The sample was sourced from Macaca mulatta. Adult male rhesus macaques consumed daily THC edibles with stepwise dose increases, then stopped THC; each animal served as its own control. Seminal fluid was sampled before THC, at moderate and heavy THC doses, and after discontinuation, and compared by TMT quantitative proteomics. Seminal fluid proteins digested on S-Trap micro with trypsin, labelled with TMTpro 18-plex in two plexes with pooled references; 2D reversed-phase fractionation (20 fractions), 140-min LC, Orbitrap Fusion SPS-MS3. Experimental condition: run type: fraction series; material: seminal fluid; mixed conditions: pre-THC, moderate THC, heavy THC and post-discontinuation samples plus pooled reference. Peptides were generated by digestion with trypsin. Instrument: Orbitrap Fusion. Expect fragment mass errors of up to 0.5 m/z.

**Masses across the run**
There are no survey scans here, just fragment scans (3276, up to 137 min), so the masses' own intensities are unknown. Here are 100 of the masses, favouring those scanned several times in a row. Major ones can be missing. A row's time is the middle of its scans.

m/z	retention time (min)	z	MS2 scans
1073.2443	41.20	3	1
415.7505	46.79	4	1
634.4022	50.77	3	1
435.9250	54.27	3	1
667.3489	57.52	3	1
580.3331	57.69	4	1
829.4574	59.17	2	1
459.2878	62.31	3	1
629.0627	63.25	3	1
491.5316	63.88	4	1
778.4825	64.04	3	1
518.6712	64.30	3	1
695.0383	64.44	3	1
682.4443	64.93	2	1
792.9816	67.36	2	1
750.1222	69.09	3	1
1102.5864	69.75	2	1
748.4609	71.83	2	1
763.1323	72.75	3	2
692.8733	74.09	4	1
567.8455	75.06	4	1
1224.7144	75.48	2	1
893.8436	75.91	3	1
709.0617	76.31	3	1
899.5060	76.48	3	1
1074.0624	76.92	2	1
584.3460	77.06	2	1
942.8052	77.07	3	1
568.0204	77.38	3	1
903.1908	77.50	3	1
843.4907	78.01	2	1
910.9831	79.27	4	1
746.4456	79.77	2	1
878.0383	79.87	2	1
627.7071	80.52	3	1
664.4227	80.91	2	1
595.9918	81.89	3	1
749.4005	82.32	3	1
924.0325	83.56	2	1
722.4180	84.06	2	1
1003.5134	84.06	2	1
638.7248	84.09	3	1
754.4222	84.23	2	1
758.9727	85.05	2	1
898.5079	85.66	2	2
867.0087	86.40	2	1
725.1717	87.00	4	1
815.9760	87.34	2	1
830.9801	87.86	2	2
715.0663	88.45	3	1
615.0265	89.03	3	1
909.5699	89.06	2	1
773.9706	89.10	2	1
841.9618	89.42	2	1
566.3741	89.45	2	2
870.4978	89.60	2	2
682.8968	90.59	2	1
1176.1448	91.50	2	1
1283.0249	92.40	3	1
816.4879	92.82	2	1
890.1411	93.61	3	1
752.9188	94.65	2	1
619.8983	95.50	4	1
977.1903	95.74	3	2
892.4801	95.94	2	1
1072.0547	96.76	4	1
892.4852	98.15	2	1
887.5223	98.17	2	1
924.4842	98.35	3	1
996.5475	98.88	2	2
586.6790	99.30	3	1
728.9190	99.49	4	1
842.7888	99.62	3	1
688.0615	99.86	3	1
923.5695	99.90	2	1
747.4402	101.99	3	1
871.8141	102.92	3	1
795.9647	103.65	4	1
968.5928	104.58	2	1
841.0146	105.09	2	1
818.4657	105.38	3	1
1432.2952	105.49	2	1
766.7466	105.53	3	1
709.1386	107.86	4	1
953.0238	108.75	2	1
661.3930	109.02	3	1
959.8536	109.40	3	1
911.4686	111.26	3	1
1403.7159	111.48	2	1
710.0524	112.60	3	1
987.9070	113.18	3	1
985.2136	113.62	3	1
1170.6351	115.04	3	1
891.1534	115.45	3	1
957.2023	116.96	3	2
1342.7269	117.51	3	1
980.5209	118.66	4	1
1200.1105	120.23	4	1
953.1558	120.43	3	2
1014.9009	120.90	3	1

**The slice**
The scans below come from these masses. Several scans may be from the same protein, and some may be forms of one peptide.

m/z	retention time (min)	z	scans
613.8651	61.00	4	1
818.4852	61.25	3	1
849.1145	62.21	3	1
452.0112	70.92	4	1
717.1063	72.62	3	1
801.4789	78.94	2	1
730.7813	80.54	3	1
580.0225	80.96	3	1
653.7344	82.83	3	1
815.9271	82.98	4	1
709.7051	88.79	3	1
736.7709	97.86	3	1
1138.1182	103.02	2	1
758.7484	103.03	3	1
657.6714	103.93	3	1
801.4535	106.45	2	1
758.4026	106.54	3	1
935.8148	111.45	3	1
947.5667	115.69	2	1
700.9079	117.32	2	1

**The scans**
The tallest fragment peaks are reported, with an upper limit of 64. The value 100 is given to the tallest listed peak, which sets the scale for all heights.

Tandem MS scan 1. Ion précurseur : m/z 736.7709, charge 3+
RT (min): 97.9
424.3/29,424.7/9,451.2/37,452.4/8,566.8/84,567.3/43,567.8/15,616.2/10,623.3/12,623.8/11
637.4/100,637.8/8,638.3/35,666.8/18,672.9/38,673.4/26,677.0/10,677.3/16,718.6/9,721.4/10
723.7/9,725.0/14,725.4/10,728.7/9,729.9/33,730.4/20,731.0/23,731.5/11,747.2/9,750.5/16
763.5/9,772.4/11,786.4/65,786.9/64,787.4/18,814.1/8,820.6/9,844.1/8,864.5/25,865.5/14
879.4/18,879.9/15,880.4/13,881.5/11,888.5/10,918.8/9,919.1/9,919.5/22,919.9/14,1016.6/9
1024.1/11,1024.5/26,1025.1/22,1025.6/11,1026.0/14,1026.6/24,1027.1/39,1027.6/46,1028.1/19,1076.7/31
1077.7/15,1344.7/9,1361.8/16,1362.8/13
Top hit: [TMTpro]-GTRLDGLDLVNIWK[TMTpro]
How sure: very strong, 99%
Fragment annotation:
637.4  y2
566.8  b8++
786.4  b12++
672.9  b10++
451.2  y1
729.9  b11++
1076.7  y6
424.3  b5++
864.5  y4
879.4  b13++
1361.8  y9
750.5  y3
1077.7  y6 isotope
865.5  y4 isotope
1362.8  y9 isotope
623.3  b9++
1344.7  b10
452.4  y1 isotope

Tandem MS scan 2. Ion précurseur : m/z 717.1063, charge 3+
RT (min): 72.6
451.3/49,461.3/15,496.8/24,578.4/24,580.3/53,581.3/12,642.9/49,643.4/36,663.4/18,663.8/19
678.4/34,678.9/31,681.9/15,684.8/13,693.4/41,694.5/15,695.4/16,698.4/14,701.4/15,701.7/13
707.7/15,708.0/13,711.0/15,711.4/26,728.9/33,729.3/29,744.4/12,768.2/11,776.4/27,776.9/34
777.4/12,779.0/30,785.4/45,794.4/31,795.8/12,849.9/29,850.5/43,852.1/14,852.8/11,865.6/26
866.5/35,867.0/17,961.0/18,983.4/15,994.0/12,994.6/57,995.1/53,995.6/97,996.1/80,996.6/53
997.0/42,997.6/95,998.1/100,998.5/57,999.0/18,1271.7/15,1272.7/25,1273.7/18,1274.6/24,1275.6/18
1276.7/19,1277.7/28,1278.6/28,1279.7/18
Top hit: [TMTpro]-LAK[TMTpro]AYEATLEK[TMTpro]
How sure: very strong, 99%
Fragment annotation:
994.6  y6
580.3  y2
642.9  b6++
451.3  y1
785.4  b9++
850.5  b10++
693.4  y3
866.5  y10++
678.4  b7++
728.9  b8++
794.4  y4
776.4  b9-H2O++ or y4-H2O
711.4  parent-H2O+++
865.6  y5
496.8  b4++
578.4  b5++
694.5  y3 isotope
461.3  a2 or b3++
581.3  y2 isotope

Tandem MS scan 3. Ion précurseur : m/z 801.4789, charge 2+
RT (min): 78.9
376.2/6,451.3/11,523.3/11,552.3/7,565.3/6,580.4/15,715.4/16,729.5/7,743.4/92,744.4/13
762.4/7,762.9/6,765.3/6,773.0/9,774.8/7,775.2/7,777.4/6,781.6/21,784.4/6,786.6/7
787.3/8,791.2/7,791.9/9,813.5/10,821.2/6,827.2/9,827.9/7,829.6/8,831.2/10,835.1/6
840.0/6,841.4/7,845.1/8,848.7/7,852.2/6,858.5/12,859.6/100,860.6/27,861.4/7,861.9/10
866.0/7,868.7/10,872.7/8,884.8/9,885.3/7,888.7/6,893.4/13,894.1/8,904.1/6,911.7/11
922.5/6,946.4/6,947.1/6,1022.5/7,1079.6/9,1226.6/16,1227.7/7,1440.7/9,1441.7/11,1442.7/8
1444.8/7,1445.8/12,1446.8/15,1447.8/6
Top hit: [TMTpro]-AFGYPPLTK[TMTpro]
How sure: very strong, 99%
Fragment annotation:
859.6  y5
743.4  b4
860.6  y5 isotope
715.4  a4
1226.6  y8
580.4  b3
744.4  b4 isotope
451.3  y1
523.3  b2
1079.6  y7
762.4  y4
1227.7  y8 isotope
376.2  b1

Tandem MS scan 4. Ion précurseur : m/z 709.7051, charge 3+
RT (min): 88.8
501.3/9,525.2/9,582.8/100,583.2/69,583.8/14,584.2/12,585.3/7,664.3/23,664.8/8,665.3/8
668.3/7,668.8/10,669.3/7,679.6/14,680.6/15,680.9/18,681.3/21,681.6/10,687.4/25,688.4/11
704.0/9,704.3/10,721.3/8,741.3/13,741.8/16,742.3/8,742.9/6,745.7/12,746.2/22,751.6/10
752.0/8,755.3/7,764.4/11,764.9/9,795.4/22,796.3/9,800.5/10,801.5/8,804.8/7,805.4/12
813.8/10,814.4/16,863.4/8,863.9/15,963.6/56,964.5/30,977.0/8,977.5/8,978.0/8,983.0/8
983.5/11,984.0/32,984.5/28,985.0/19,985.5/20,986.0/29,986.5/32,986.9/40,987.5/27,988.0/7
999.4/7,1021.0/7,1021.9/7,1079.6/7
Top hit: [TMTpro]-RMPC[Carbamidomethyl]AEDYLSVVLNR
How sure: very strong, 99%
Fragment annotation:
582.8  b7++
963.6  y8
964.5  y8 isotope
687.4  y6
664.3  b8++
764.4  b10++
688.4  y6 isotope
800.5  y7
813.8  b11++
525.2  b6++
501.3  y4
704.0  parent-H2O+++
977.0  b14++
863.4  b12++
755.3  b10-H2O++

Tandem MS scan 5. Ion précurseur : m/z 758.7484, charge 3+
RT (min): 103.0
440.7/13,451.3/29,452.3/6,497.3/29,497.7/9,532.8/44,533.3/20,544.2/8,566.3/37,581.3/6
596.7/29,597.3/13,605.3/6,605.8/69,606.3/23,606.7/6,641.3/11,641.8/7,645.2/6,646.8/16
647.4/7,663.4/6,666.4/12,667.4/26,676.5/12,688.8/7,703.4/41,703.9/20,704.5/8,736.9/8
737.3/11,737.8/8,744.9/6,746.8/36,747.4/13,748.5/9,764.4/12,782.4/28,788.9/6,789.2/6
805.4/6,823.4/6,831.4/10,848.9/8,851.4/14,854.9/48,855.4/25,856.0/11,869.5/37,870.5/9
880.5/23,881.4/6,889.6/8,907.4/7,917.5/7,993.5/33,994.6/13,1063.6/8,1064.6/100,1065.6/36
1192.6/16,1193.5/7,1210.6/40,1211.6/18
Top hit: [TMTpro]-GNSIFGLAPMLSDTDK[TMTpro]
How sure: very strong, 99%
Fragment annotation:
1064.6  b8
605.8  y8++
854.9  b14++
532.8  b8++
703.4  b11++
1210.6  y8
566.3  y2
869.5  y5
1065.6  b8 isotope
746.8  b12++
993.5  b7
451.3  y1
596.7  y8-H2O++
782.4  y4
667.4  y3
880.5  b6
1211.6  y8 isotope
646.8  b10++
1192.6  y8-H2O
851.4  y5-H2O
994.6  b7 isotope
676.5  b4
764.4  y4-H2O
641.3  y9++
870.5  y5 isotope
823.4  b5
805.4  b5-H2O
881.4  b6 isotope
581.3  b9++
452.3  y1 isotope

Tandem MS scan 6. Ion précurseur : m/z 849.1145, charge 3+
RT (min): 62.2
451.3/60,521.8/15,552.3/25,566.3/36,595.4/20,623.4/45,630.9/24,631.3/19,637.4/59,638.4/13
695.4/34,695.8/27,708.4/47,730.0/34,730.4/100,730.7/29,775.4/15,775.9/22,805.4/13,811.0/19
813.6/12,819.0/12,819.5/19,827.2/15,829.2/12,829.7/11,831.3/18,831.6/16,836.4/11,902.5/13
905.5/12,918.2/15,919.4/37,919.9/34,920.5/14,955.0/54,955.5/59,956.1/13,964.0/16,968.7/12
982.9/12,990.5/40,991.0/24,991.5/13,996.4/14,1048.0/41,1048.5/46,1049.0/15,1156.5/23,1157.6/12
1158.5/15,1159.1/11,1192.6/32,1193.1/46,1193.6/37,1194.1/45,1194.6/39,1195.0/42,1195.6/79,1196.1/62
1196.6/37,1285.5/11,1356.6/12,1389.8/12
Top hit: [TMTpro]-YK[TMTpro]AAFAEC[Carbamidomethyl]C[Carbamidomethyl]QAADK[TMTpro]
How sure: very strong, 99%
Fragment annotation:
451.3  y1
637.4  y3
955.0  b11++
708.4  y4
1048.5  b13++
990.5  b12++
919.4  b10++
566.3  y2
695.4  b7++
630.9  b6++
1156.5  y7
775.9  b8++
595.4  b5++
819.5  y5-NH3
521.8  b4++
996.4  y6
638.4  y3 isotope
1389.8  b7
1356.6  y9
1157.6  y7 isotope
1285.5  y8
836.4  y5

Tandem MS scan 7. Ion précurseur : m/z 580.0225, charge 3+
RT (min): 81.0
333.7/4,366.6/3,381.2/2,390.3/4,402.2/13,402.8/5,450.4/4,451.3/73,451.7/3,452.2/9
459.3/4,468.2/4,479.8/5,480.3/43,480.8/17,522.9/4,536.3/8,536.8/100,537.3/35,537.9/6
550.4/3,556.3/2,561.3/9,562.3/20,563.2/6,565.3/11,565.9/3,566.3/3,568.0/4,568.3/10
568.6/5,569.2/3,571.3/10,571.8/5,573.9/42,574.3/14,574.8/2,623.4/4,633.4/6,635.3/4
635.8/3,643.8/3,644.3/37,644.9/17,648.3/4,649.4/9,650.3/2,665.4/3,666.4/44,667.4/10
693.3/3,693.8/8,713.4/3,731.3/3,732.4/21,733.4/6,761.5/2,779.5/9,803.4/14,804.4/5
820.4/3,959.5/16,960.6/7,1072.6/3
Top hit: [TMTpro]-AWAVARLSQK[TMTpro]
How sure: very strong, 99%
Fragment annotation:
536.8  b7++
451.3  y1
666.4  y3
480.3  b6++
573.9  parent-H2O+++
644.3  b9++
732.4  b4
562.3  b2
959.5  b6
803.4  b5
402.2  b5++
571.3  b8-H2O++
667.4  y3 isotope
649.4  y3-NH3
779.5  y4
561.3  y2-H2O
960.6  b6 isotope
563.2  b2 isotope
733.4  b4 isotope
633.4  b3
804.4  b5 isotope
390.3  y4++
468.2  y5++
648.3  y3-H2O
1072.6  b7
761.5  y4-H2O
650.3  y3-NH3 isotope

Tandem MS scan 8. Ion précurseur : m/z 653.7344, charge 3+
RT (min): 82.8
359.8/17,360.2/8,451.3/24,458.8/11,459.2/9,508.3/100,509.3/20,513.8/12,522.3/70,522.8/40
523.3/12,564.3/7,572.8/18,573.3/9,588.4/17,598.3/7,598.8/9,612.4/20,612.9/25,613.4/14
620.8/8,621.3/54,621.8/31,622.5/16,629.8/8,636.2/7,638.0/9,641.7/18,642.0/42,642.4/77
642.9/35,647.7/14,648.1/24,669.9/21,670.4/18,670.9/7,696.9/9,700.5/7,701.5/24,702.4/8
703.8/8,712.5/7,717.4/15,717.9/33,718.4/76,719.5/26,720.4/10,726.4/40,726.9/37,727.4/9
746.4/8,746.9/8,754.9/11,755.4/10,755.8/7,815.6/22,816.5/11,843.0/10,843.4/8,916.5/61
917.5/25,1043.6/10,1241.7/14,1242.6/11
Top hit: [TMTpro]-ALVLNTPNNPLGK[TMTpro]
How sure: very strong, 99%
Fragment annotation:
508.3  y2
718.4  y4
522.3  y7++
916.5  b6
726.4  b11++
621.8  b9++
719.5  y4 isotope
917.5  b6 isotope
451.3  y1
701.5  b4
648.1  parent-H2O+++
815.6  b5
669.9  b10++
612.4  b9-H2O++
509.3  y2 isotope
572.8  y8++
588.4  b3
359.8  y4++
1241.7  b9 or y9-NH3
458.8  b6++
816.5  b5 isotope
754.9  b12++
1043.6  y7
629.8  y9++
702.4  b4 isotope
700.5  y4-H2O

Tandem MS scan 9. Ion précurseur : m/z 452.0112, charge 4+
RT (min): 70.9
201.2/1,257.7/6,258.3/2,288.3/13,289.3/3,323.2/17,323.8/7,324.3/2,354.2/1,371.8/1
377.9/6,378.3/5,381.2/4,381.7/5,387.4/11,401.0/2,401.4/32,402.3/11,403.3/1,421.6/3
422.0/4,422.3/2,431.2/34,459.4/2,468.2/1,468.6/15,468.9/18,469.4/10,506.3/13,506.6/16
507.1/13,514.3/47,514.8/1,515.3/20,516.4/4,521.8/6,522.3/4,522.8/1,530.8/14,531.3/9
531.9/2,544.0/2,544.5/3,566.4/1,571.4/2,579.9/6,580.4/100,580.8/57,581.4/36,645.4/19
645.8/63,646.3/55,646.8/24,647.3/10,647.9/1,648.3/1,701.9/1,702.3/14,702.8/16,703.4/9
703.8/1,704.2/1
Top hit: [TMTpro]-RHPDYSVMLLLR isolated at M+1
How sure: very strong, 98%
Fragment annotation:
580.4  b7++
645.8  b8++
514.3  y4
431.2  b8+++
401.4  y3
645.4  y5
468.9  b9+++
702.8  b9++
506.6  b10+++
530.8  b6++
288.3  y2
387.4  b7+++
402.3  y3 isotope
257.7  y4++

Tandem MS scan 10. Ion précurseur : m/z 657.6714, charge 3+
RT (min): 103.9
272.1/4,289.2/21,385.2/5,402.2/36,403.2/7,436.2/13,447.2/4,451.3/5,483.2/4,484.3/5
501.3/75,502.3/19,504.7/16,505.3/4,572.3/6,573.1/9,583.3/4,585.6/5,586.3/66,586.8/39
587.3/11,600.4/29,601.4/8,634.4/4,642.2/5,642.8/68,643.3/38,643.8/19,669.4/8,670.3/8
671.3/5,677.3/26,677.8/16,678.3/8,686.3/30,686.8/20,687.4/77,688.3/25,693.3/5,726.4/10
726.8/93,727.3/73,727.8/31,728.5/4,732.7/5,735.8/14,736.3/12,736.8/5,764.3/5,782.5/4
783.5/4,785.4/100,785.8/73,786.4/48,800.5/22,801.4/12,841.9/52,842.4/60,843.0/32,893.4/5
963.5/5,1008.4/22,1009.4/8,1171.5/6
Against scan 4, this peptide measures about 156.10 Da lighter. Recurring here: that scan's y4, y6, y7 and y8. Moved by the same mass, divided by the ion's charge: scan 4's b7++ to 504.7 (b6++ here), b8++ to 586.3 (b7++ here), b10++ to 686.3 (b9++ here), b11++ to 735.8 (b10++ here), b12++ to 785.4 (b11++ here).
Top hit: [TMTpro]-MPC[Carbamidomethyl]AEDYLSVVLNR
How sure: very strong, 99%
Fragment annotation:
785.4  b11++
726.8  b10-H2O++
687.4  y6
501.3  y4
642.8  b8++
586.3  b7++
842.4  b12++
402.2  y3
686.3  b9++
600.4  y5
677.3  b9-H2O++
688.3  y6 isotope
800.5  y7
1008.4  b6
289.2  y2
502.3  y4 isotope
504.7  b6++
735.8  b10++
436.2  b1
801.4  y7 isotope
1009.4  b6 isotope
601.4  y5 isotope
670.3  y6-NH3
669.4  y6-H2O
403.2  y3 isotope
1171.5  b7
893.4  b5
693.3  b3
484.3  y4-NH3
764.3  b4
963.5  y8
385.2  y3-NH3
505.3  a2
783.5  y7-NH3
272.1  y2-NH3
583.3  y5-NH3
782.5  y7-H2O
483.2  y4-H2O

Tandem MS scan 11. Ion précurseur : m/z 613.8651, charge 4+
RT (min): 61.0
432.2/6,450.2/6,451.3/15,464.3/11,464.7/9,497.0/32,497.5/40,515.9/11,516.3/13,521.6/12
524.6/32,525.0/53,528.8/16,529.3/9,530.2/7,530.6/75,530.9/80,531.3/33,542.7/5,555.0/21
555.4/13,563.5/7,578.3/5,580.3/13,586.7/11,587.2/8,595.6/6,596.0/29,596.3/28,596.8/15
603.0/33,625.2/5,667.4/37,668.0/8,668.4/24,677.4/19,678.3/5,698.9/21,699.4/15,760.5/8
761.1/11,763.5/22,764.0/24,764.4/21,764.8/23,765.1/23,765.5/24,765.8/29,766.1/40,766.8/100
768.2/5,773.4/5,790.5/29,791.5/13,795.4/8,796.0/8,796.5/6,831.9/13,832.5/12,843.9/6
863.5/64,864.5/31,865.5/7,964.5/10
Top hit: [TMTpro]-LC[Carbamidomethyl]VLHEK[TMTpro]TPVSEK[TMTpro]
How sure: very strong, 99%
Fragment annotation:
530.9  b8+++
863.5  y5
667.4  y3
497.0  b7+++
864.5  y5 isotope
790.5  b4
763.5  y8++
698.9  y7++
677.4  b3
528.8  b6++
451.3  y1
831.9  y9++
791.5  b4 isotope
580.3  y2
464.3  b5++
964.5  y6
795.4  b8++
432.2  y5++
678.3  b3 isotope
578.3  b2

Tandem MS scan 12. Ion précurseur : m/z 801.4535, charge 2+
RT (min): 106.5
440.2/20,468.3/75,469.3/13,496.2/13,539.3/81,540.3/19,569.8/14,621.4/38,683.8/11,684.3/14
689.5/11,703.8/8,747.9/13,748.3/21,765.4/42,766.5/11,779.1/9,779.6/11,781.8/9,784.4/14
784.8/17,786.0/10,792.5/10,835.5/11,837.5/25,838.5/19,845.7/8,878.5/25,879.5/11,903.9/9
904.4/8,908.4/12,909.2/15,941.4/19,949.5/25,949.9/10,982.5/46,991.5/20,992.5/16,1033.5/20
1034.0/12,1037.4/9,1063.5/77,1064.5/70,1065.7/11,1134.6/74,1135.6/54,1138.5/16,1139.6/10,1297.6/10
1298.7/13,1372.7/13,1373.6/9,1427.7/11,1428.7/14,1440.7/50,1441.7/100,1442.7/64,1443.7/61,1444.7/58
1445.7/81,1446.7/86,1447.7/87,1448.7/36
Top hit: [TMTpro]-YAPELLFFAAR
How sure: very strong, 99%
Fragment annotation:
539.3  b2
1063.5  y9
468.3  b1
1134.6  y10
1135.6  y10 isotope
765.4  b4
878.5  b5
949.5  y8-NH3
837.5  y7
440.2  a1
991.5  b6
540.3  b2 isotope
1138.5  b7
469.3  b1 isotope
879.5  b5 isotope
766.5  b4 isotope
1427.7  b10
792.5  parent-H2O++
1139.6  b7 isotope

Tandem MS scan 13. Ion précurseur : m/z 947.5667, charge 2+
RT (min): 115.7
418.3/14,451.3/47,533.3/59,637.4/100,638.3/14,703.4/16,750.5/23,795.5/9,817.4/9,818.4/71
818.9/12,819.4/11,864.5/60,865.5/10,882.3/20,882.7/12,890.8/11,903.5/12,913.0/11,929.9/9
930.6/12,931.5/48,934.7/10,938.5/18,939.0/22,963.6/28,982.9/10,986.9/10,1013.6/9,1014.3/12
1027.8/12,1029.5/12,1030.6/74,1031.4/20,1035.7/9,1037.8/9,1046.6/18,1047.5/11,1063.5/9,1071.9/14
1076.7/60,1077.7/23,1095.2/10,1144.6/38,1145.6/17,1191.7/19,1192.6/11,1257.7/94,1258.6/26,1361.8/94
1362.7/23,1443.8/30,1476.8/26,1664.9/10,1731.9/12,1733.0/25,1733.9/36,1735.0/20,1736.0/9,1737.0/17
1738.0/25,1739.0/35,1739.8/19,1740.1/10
Compared with scan 1, this peptide measures about 314.17 Da lighter. Recurring here: that scan's y1, y2, y3, y4, y6 and y9. Moved by the same mass: scan 1's b10 to 1030.6 (b7 here).
Top hit: [TMTpro]-LDGLDLVNIWK[TMTpro]
How sure: very strong, 99%
Fragment annotation:
637.4  y2
1361.8  y9
1257.7  b9
1030.6  b7
818.4  b5
864.5  y4
1076.7  y6
533.3  b2
931.5  b6
451.3  y1
1144.6  b8
1443.8  b10
963.6  y5
1258.6  b9 isotope
1476.8  y10
750.5  y3
1077.7  y6 isotope
1362.7  y9 isotope
1191.7  y7
938.5  parent-H2O++
1145.6  b8 isotope
703.4  b4
418.3  b1
638.3  y2 isotope
903.5  a6
1192.6  y7 isotope
865.5  y4 isotope

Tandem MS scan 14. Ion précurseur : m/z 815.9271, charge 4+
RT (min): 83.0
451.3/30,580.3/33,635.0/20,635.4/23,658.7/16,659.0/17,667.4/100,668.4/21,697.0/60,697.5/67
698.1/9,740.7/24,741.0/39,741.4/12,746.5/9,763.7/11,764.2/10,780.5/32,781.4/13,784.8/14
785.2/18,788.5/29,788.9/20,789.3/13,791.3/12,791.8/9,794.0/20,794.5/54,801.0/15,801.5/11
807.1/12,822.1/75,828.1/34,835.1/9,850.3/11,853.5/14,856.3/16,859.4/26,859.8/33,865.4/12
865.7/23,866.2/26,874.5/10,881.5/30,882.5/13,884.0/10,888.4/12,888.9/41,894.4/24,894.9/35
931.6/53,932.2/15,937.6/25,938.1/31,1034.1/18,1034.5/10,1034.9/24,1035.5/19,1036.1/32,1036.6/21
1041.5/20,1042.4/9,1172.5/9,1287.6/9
Top hit: [TMTpro]-K[TMTpro]AFNAETFTFHADMC[Carbamidomethyl]TLSEK[TMTpro]
How sure: very strong, 99%
Fragment annotation:
667.4  y3
822.1  y11++
697.0  b13+++
741.0  b14+++
828.1  b16+++
580.3  y2
780.5  y4
1036.1  b13-H2O++
881.5  y5
451.3  y1
668.4  y3 isotope
1041.5  y6
882.5  y5 isotope
781.4  y4 isotope
874.5  b10-H2O++
884.0  b10++
1042.4  y6 isotope
1172.5  y7
1287.6  y8

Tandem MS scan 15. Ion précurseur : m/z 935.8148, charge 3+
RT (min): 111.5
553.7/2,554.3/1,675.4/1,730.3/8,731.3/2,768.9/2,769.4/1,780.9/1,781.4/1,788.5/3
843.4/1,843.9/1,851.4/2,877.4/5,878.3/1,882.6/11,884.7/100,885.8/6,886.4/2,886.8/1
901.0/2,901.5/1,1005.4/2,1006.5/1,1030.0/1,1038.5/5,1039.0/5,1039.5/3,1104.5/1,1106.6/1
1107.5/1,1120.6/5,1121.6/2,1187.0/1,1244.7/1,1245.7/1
Top hit: [TMTpro]-EQLLFGQPSSYFVQFPQAMQR
How sure: strong, 90%
Fragment annotation:
730.3  y6
1120.6  b7
1038.5  b15++
877.4  y7
788.5  b4
1005.4  y8
731.3  y6 isotope
1121.6  b7 isotope
878.3  y7 isotope
1006.5  y8 isotope

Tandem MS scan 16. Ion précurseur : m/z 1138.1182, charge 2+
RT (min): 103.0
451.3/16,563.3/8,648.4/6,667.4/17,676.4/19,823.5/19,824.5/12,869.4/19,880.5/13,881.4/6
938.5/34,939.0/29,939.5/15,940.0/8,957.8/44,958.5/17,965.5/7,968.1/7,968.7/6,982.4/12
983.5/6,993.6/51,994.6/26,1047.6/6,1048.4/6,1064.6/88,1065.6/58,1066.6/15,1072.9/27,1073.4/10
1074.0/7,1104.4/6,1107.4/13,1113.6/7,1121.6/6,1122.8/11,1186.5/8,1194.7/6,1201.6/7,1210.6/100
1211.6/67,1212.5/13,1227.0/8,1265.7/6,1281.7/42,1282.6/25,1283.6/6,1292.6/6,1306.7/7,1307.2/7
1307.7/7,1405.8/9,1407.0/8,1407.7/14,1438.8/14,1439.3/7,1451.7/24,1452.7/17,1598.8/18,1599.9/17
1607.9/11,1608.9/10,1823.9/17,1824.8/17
Top hit: [TMTpro]-GNSIFGLAPMLSDTDK[TMTpro] isolated at M+1
How sure: very strong, 99%
Fragment annotation:
1210.6  y8
1064.6  b8
1211.6  y8 isotope
1065.6  b8 isotope
993.6  b7
1281.7  y9
994.6  b7 isotope
1282.6  y9 isotope
1451.7  y11
869.4  y5
823.5  b5
676.4  b4
1598.8  y12
1452.7  y11 isotope
667.4  y3
1824.8  b15 isotope
1599.9  y12 isotope
1823.9  b15
451.3  y1
880.5  b6
824.5  b5 isotope
982.4  y6
1607.9  b13
1608.9  b13 isotope
1405.8  b11
563.3  b3
1113.6  y7
881.4  b6 isotope
983.5  y6 isotope
1292.6  b10
1047.6  b8-NH3
648.4  a4

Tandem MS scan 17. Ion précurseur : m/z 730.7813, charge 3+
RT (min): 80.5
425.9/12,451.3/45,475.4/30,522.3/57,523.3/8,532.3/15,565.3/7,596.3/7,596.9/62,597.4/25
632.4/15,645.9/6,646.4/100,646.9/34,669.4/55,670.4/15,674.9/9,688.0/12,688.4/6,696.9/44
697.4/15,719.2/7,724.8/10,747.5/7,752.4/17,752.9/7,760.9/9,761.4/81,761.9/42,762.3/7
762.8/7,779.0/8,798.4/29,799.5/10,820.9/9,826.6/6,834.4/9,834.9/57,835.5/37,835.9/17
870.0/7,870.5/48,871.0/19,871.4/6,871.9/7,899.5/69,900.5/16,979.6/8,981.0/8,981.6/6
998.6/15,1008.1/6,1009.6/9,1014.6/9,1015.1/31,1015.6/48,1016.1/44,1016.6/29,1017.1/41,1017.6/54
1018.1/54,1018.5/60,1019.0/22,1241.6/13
Top hit: [TMTpro]-K[TMTpro]LVNEVTEFAK[TMTpro]
How sure: very strong, 99%
Fragment annotation:
646.4  b6++
761.4  b8++
899.5  y5
596.9  b5++
834.9  b9++
522.3  y2
669.4  y3
870.5  b10++
451.3  y1
696.9  b7++
475.4  b3++
798.4  y4
752.4  b8-H2O++
900.5  y5 isotope
998.6  y6
670.4  y3 isotope
532.3  b4++
1241.6  y8
688.0  b7-H2O++
425.9  b2++
724.8  parent-H2O+++
799.5  y4 isotope
523.3  y2 isotope
981.6  y6-NH3

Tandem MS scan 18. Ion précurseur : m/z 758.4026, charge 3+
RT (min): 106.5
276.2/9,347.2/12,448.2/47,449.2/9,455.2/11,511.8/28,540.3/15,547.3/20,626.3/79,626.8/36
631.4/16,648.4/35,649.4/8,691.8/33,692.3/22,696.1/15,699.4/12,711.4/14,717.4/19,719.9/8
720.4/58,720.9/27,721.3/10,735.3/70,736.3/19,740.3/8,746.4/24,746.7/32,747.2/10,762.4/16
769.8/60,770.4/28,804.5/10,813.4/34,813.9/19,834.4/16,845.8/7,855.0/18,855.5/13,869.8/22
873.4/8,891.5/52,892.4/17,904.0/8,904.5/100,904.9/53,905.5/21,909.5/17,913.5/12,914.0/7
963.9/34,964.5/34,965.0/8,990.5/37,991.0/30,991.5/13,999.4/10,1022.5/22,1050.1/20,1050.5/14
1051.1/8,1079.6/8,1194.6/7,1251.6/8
Top hit: [TMTpro]-NVIMFLGDGMGVSTVTATR
How sure: very strong, 99%
Fragment annotation:
904.5  b15-H2O++
626.3  y13++ or b9++
735.3  y7
769.8  b12++
720.4  b11++
891.5  y9
448.2  y4
990.5  b17-H2O++
648.4  y6
964.5  b16++
813.4  b13++
691.8  b10++
511.8  y10++
1022.5  y10 or b6
547.3  y5
1050.1  b18++
736.3  y7 isotope
717.4  y7-H2O
855.0  b14-H2O++
909.5  b5
762.4  b4
834.4  y8
631.4  b3
540.3  y11++
711.4  b11-H2O++
347.2  y3
913.5  b15++
999.4  b17++
804.5  b13-H2O++
276.2  y2
449.2  y4 isotope
1251.6  y13 or b9
649.4  y6 isotope
1079.6  b7 or y11
873.4  y9-H2O

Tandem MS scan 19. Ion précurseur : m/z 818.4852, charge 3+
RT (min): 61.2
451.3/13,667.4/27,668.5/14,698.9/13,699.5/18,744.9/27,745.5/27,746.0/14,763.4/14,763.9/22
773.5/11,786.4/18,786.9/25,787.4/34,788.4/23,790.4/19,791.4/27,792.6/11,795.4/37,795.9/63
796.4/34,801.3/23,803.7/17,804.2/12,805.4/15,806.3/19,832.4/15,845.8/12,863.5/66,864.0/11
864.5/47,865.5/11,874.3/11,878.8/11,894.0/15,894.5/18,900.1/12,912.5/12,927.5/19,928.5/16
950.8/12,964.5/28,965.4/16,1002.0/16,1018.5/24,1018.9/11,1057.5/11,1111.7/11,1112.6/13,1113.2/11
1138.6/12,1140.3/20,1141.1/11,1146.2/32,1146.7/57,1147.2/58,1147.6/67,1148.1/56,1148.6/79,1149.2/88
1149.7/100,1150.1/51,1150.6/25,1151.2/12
Top hit: [TMTpro]-LC[Carbamidomethyl]VLHEK[TMTpro]TPVSEK[TMTpro] isolated at M+1
How sure: very strong, 99%
Fragment annotation:
863.5  y5
795.9  b8++
964.5  y6
667.4  y3
744.9  b7++
927.5  b5
790.4  b4
965.4  y6 isotope
668.5  y3 isotope
763.4  y8++
451.3  y1
698.9  y7++

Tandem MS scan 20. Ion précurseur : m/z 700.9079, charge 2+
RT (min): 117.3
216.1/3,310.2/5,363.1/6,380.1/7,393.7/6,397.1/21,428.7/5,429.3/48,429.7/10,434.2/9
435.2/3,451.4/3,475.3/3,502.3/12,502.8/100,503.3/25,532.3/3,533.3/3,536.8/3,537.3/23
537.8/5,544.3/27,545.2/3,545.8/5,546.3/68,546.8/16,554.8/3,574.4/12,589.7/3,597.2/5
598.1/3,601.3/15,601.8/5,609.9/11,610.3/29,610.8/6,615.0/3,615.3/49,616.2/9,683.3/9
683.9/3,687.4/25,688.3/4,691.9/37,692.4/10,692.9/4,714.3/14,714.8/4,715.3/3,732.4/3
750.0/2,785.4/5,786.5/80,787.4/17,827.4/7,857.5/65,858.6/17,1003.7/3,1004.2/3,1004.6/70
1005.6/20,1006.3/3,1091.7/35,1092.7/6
Top hit: [TMTpro]-GLVLVAFSQY
How sure: very strong, 99%
Fragment annotation:
786.5  b5
1004.6  b7
546.3  a3
857.5  b6
615.3  y5
691.9  parent-H2O++
1091.7  b8
544.3  y4
687.4  b4
397.1  y3
1005.6  b7 isotope
858.6  b6 isotope
787.4  b5 isotope
714.3  y6
574.4  b3
616.2  y5 isotope
827.4  y7
380.1  y3-NH3
1092.7  b8 isotope
310.2  y2
597.2  y5-H2O
688.3  b4 isotope
545.2  y4 isotope
475.3  b2

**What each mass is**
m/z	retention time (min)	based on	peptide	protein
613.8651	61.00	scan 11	[TMTpro]-LC[Carbamidomethyl]VLHEK[TMTpro]TPVSEK[TMTpro]	ALB
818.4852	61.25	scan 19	[TMTpro]-LC[Carbamidomethyl]VLHEK[TMTpro]TPVSEK[TMTpro] isolated at M+1	ALB
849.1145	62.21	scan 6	[TMTpro]-YK[TMTpro]AAFAEC[Carbamidomethyl]C[Carbamidomethyl]QAADK[TMTpro]	ALB
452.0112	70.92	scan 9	[TMTpro]-RHPDYSVMLLLR isolated at M+1	ALB
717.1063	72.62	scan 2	[TMTpro]-LAK[TMTpro]AYEATLEK[TMTpro]	ALB
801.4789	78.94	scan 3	[TMTpro]-AFGYPPLTK[TMTpro]	KYAT1
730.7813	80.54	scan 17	[TMTpro]-K[TMTpro]LVNEVTEFAK[TMTpro]	ALB
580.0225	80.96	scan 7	[TMTpro]-AWAVARLSQK[TMTpro]	ALB
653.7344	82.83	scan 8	[TMTpro]-ALVLNTPNNPLGK[TMTpro]	KYAT1
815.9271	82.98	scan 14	[TMTpro]-K[TMTpro]AFNAETFTFHADMC[Carbamidomethyl]TLSEK[TMTpro]	ALB
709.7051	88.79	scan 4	[TMTpro]-RMPC[Carbamidomethyl]AEDYLSVVLNR	ALB
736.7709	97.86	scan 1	[TMTpro]-GTRLDGLDLVNIWK[TMTpro]	ALPL
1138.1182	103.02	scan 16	[TMTpro]-GNSIFGLAPMLSDTDK[TMTpro] isolated at M+1	ALPL
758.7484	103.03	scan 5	[TMTpro]-GNSIFGLAPMLSDTDK[TMTpro]	ALPL
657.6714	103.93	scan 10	[TMTpro]-MPC[Carbamidomethyl]AEDYLSVVLNR	ALB
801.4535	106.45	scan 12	[TMTpro]-YAPELLFFAAR	ALB
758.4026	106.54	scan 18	[TMTpro]-NVIMFLGDGMGVSTVTATR	ALPL
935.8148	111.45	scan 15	[TMTpro]-EQLLFGQPSSYFVQFPQAMQR	KYAT1
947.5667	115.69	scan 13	[TMTpro]-LDGLDLVNIWK[TMTpro]	ALPL
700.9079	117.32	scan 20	[TMTpro]-GLVLVAFSQY	ALB

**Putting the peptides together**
- Scans 1, 5, 13, 16 and 18: 4 peptides of Alkaline phosphatase (ALPL, A0A1D5R5B1). These scans cover residues 53-71, 244-257 and 392-407 of its 524 residues.
- Scans 2, 4, 6, 7, 9, 10, 11, 12, 14, 17, 19 and 20: 11 peptides of Albumin (ALB, Q28522). These scans cover residues 37-46, 57-67, 166-190, 229-238, 353-375, 461-488 and 516-535 of its 600 residues.
- Scans 3, 8 and 15: 3 peptides of Kynurenine--oxoglutarate transaminase 1 (KYAT1, A0A5F7ZAX6). These scans cover residues 198-206, 309-321 and 427-447 of its 554 residues.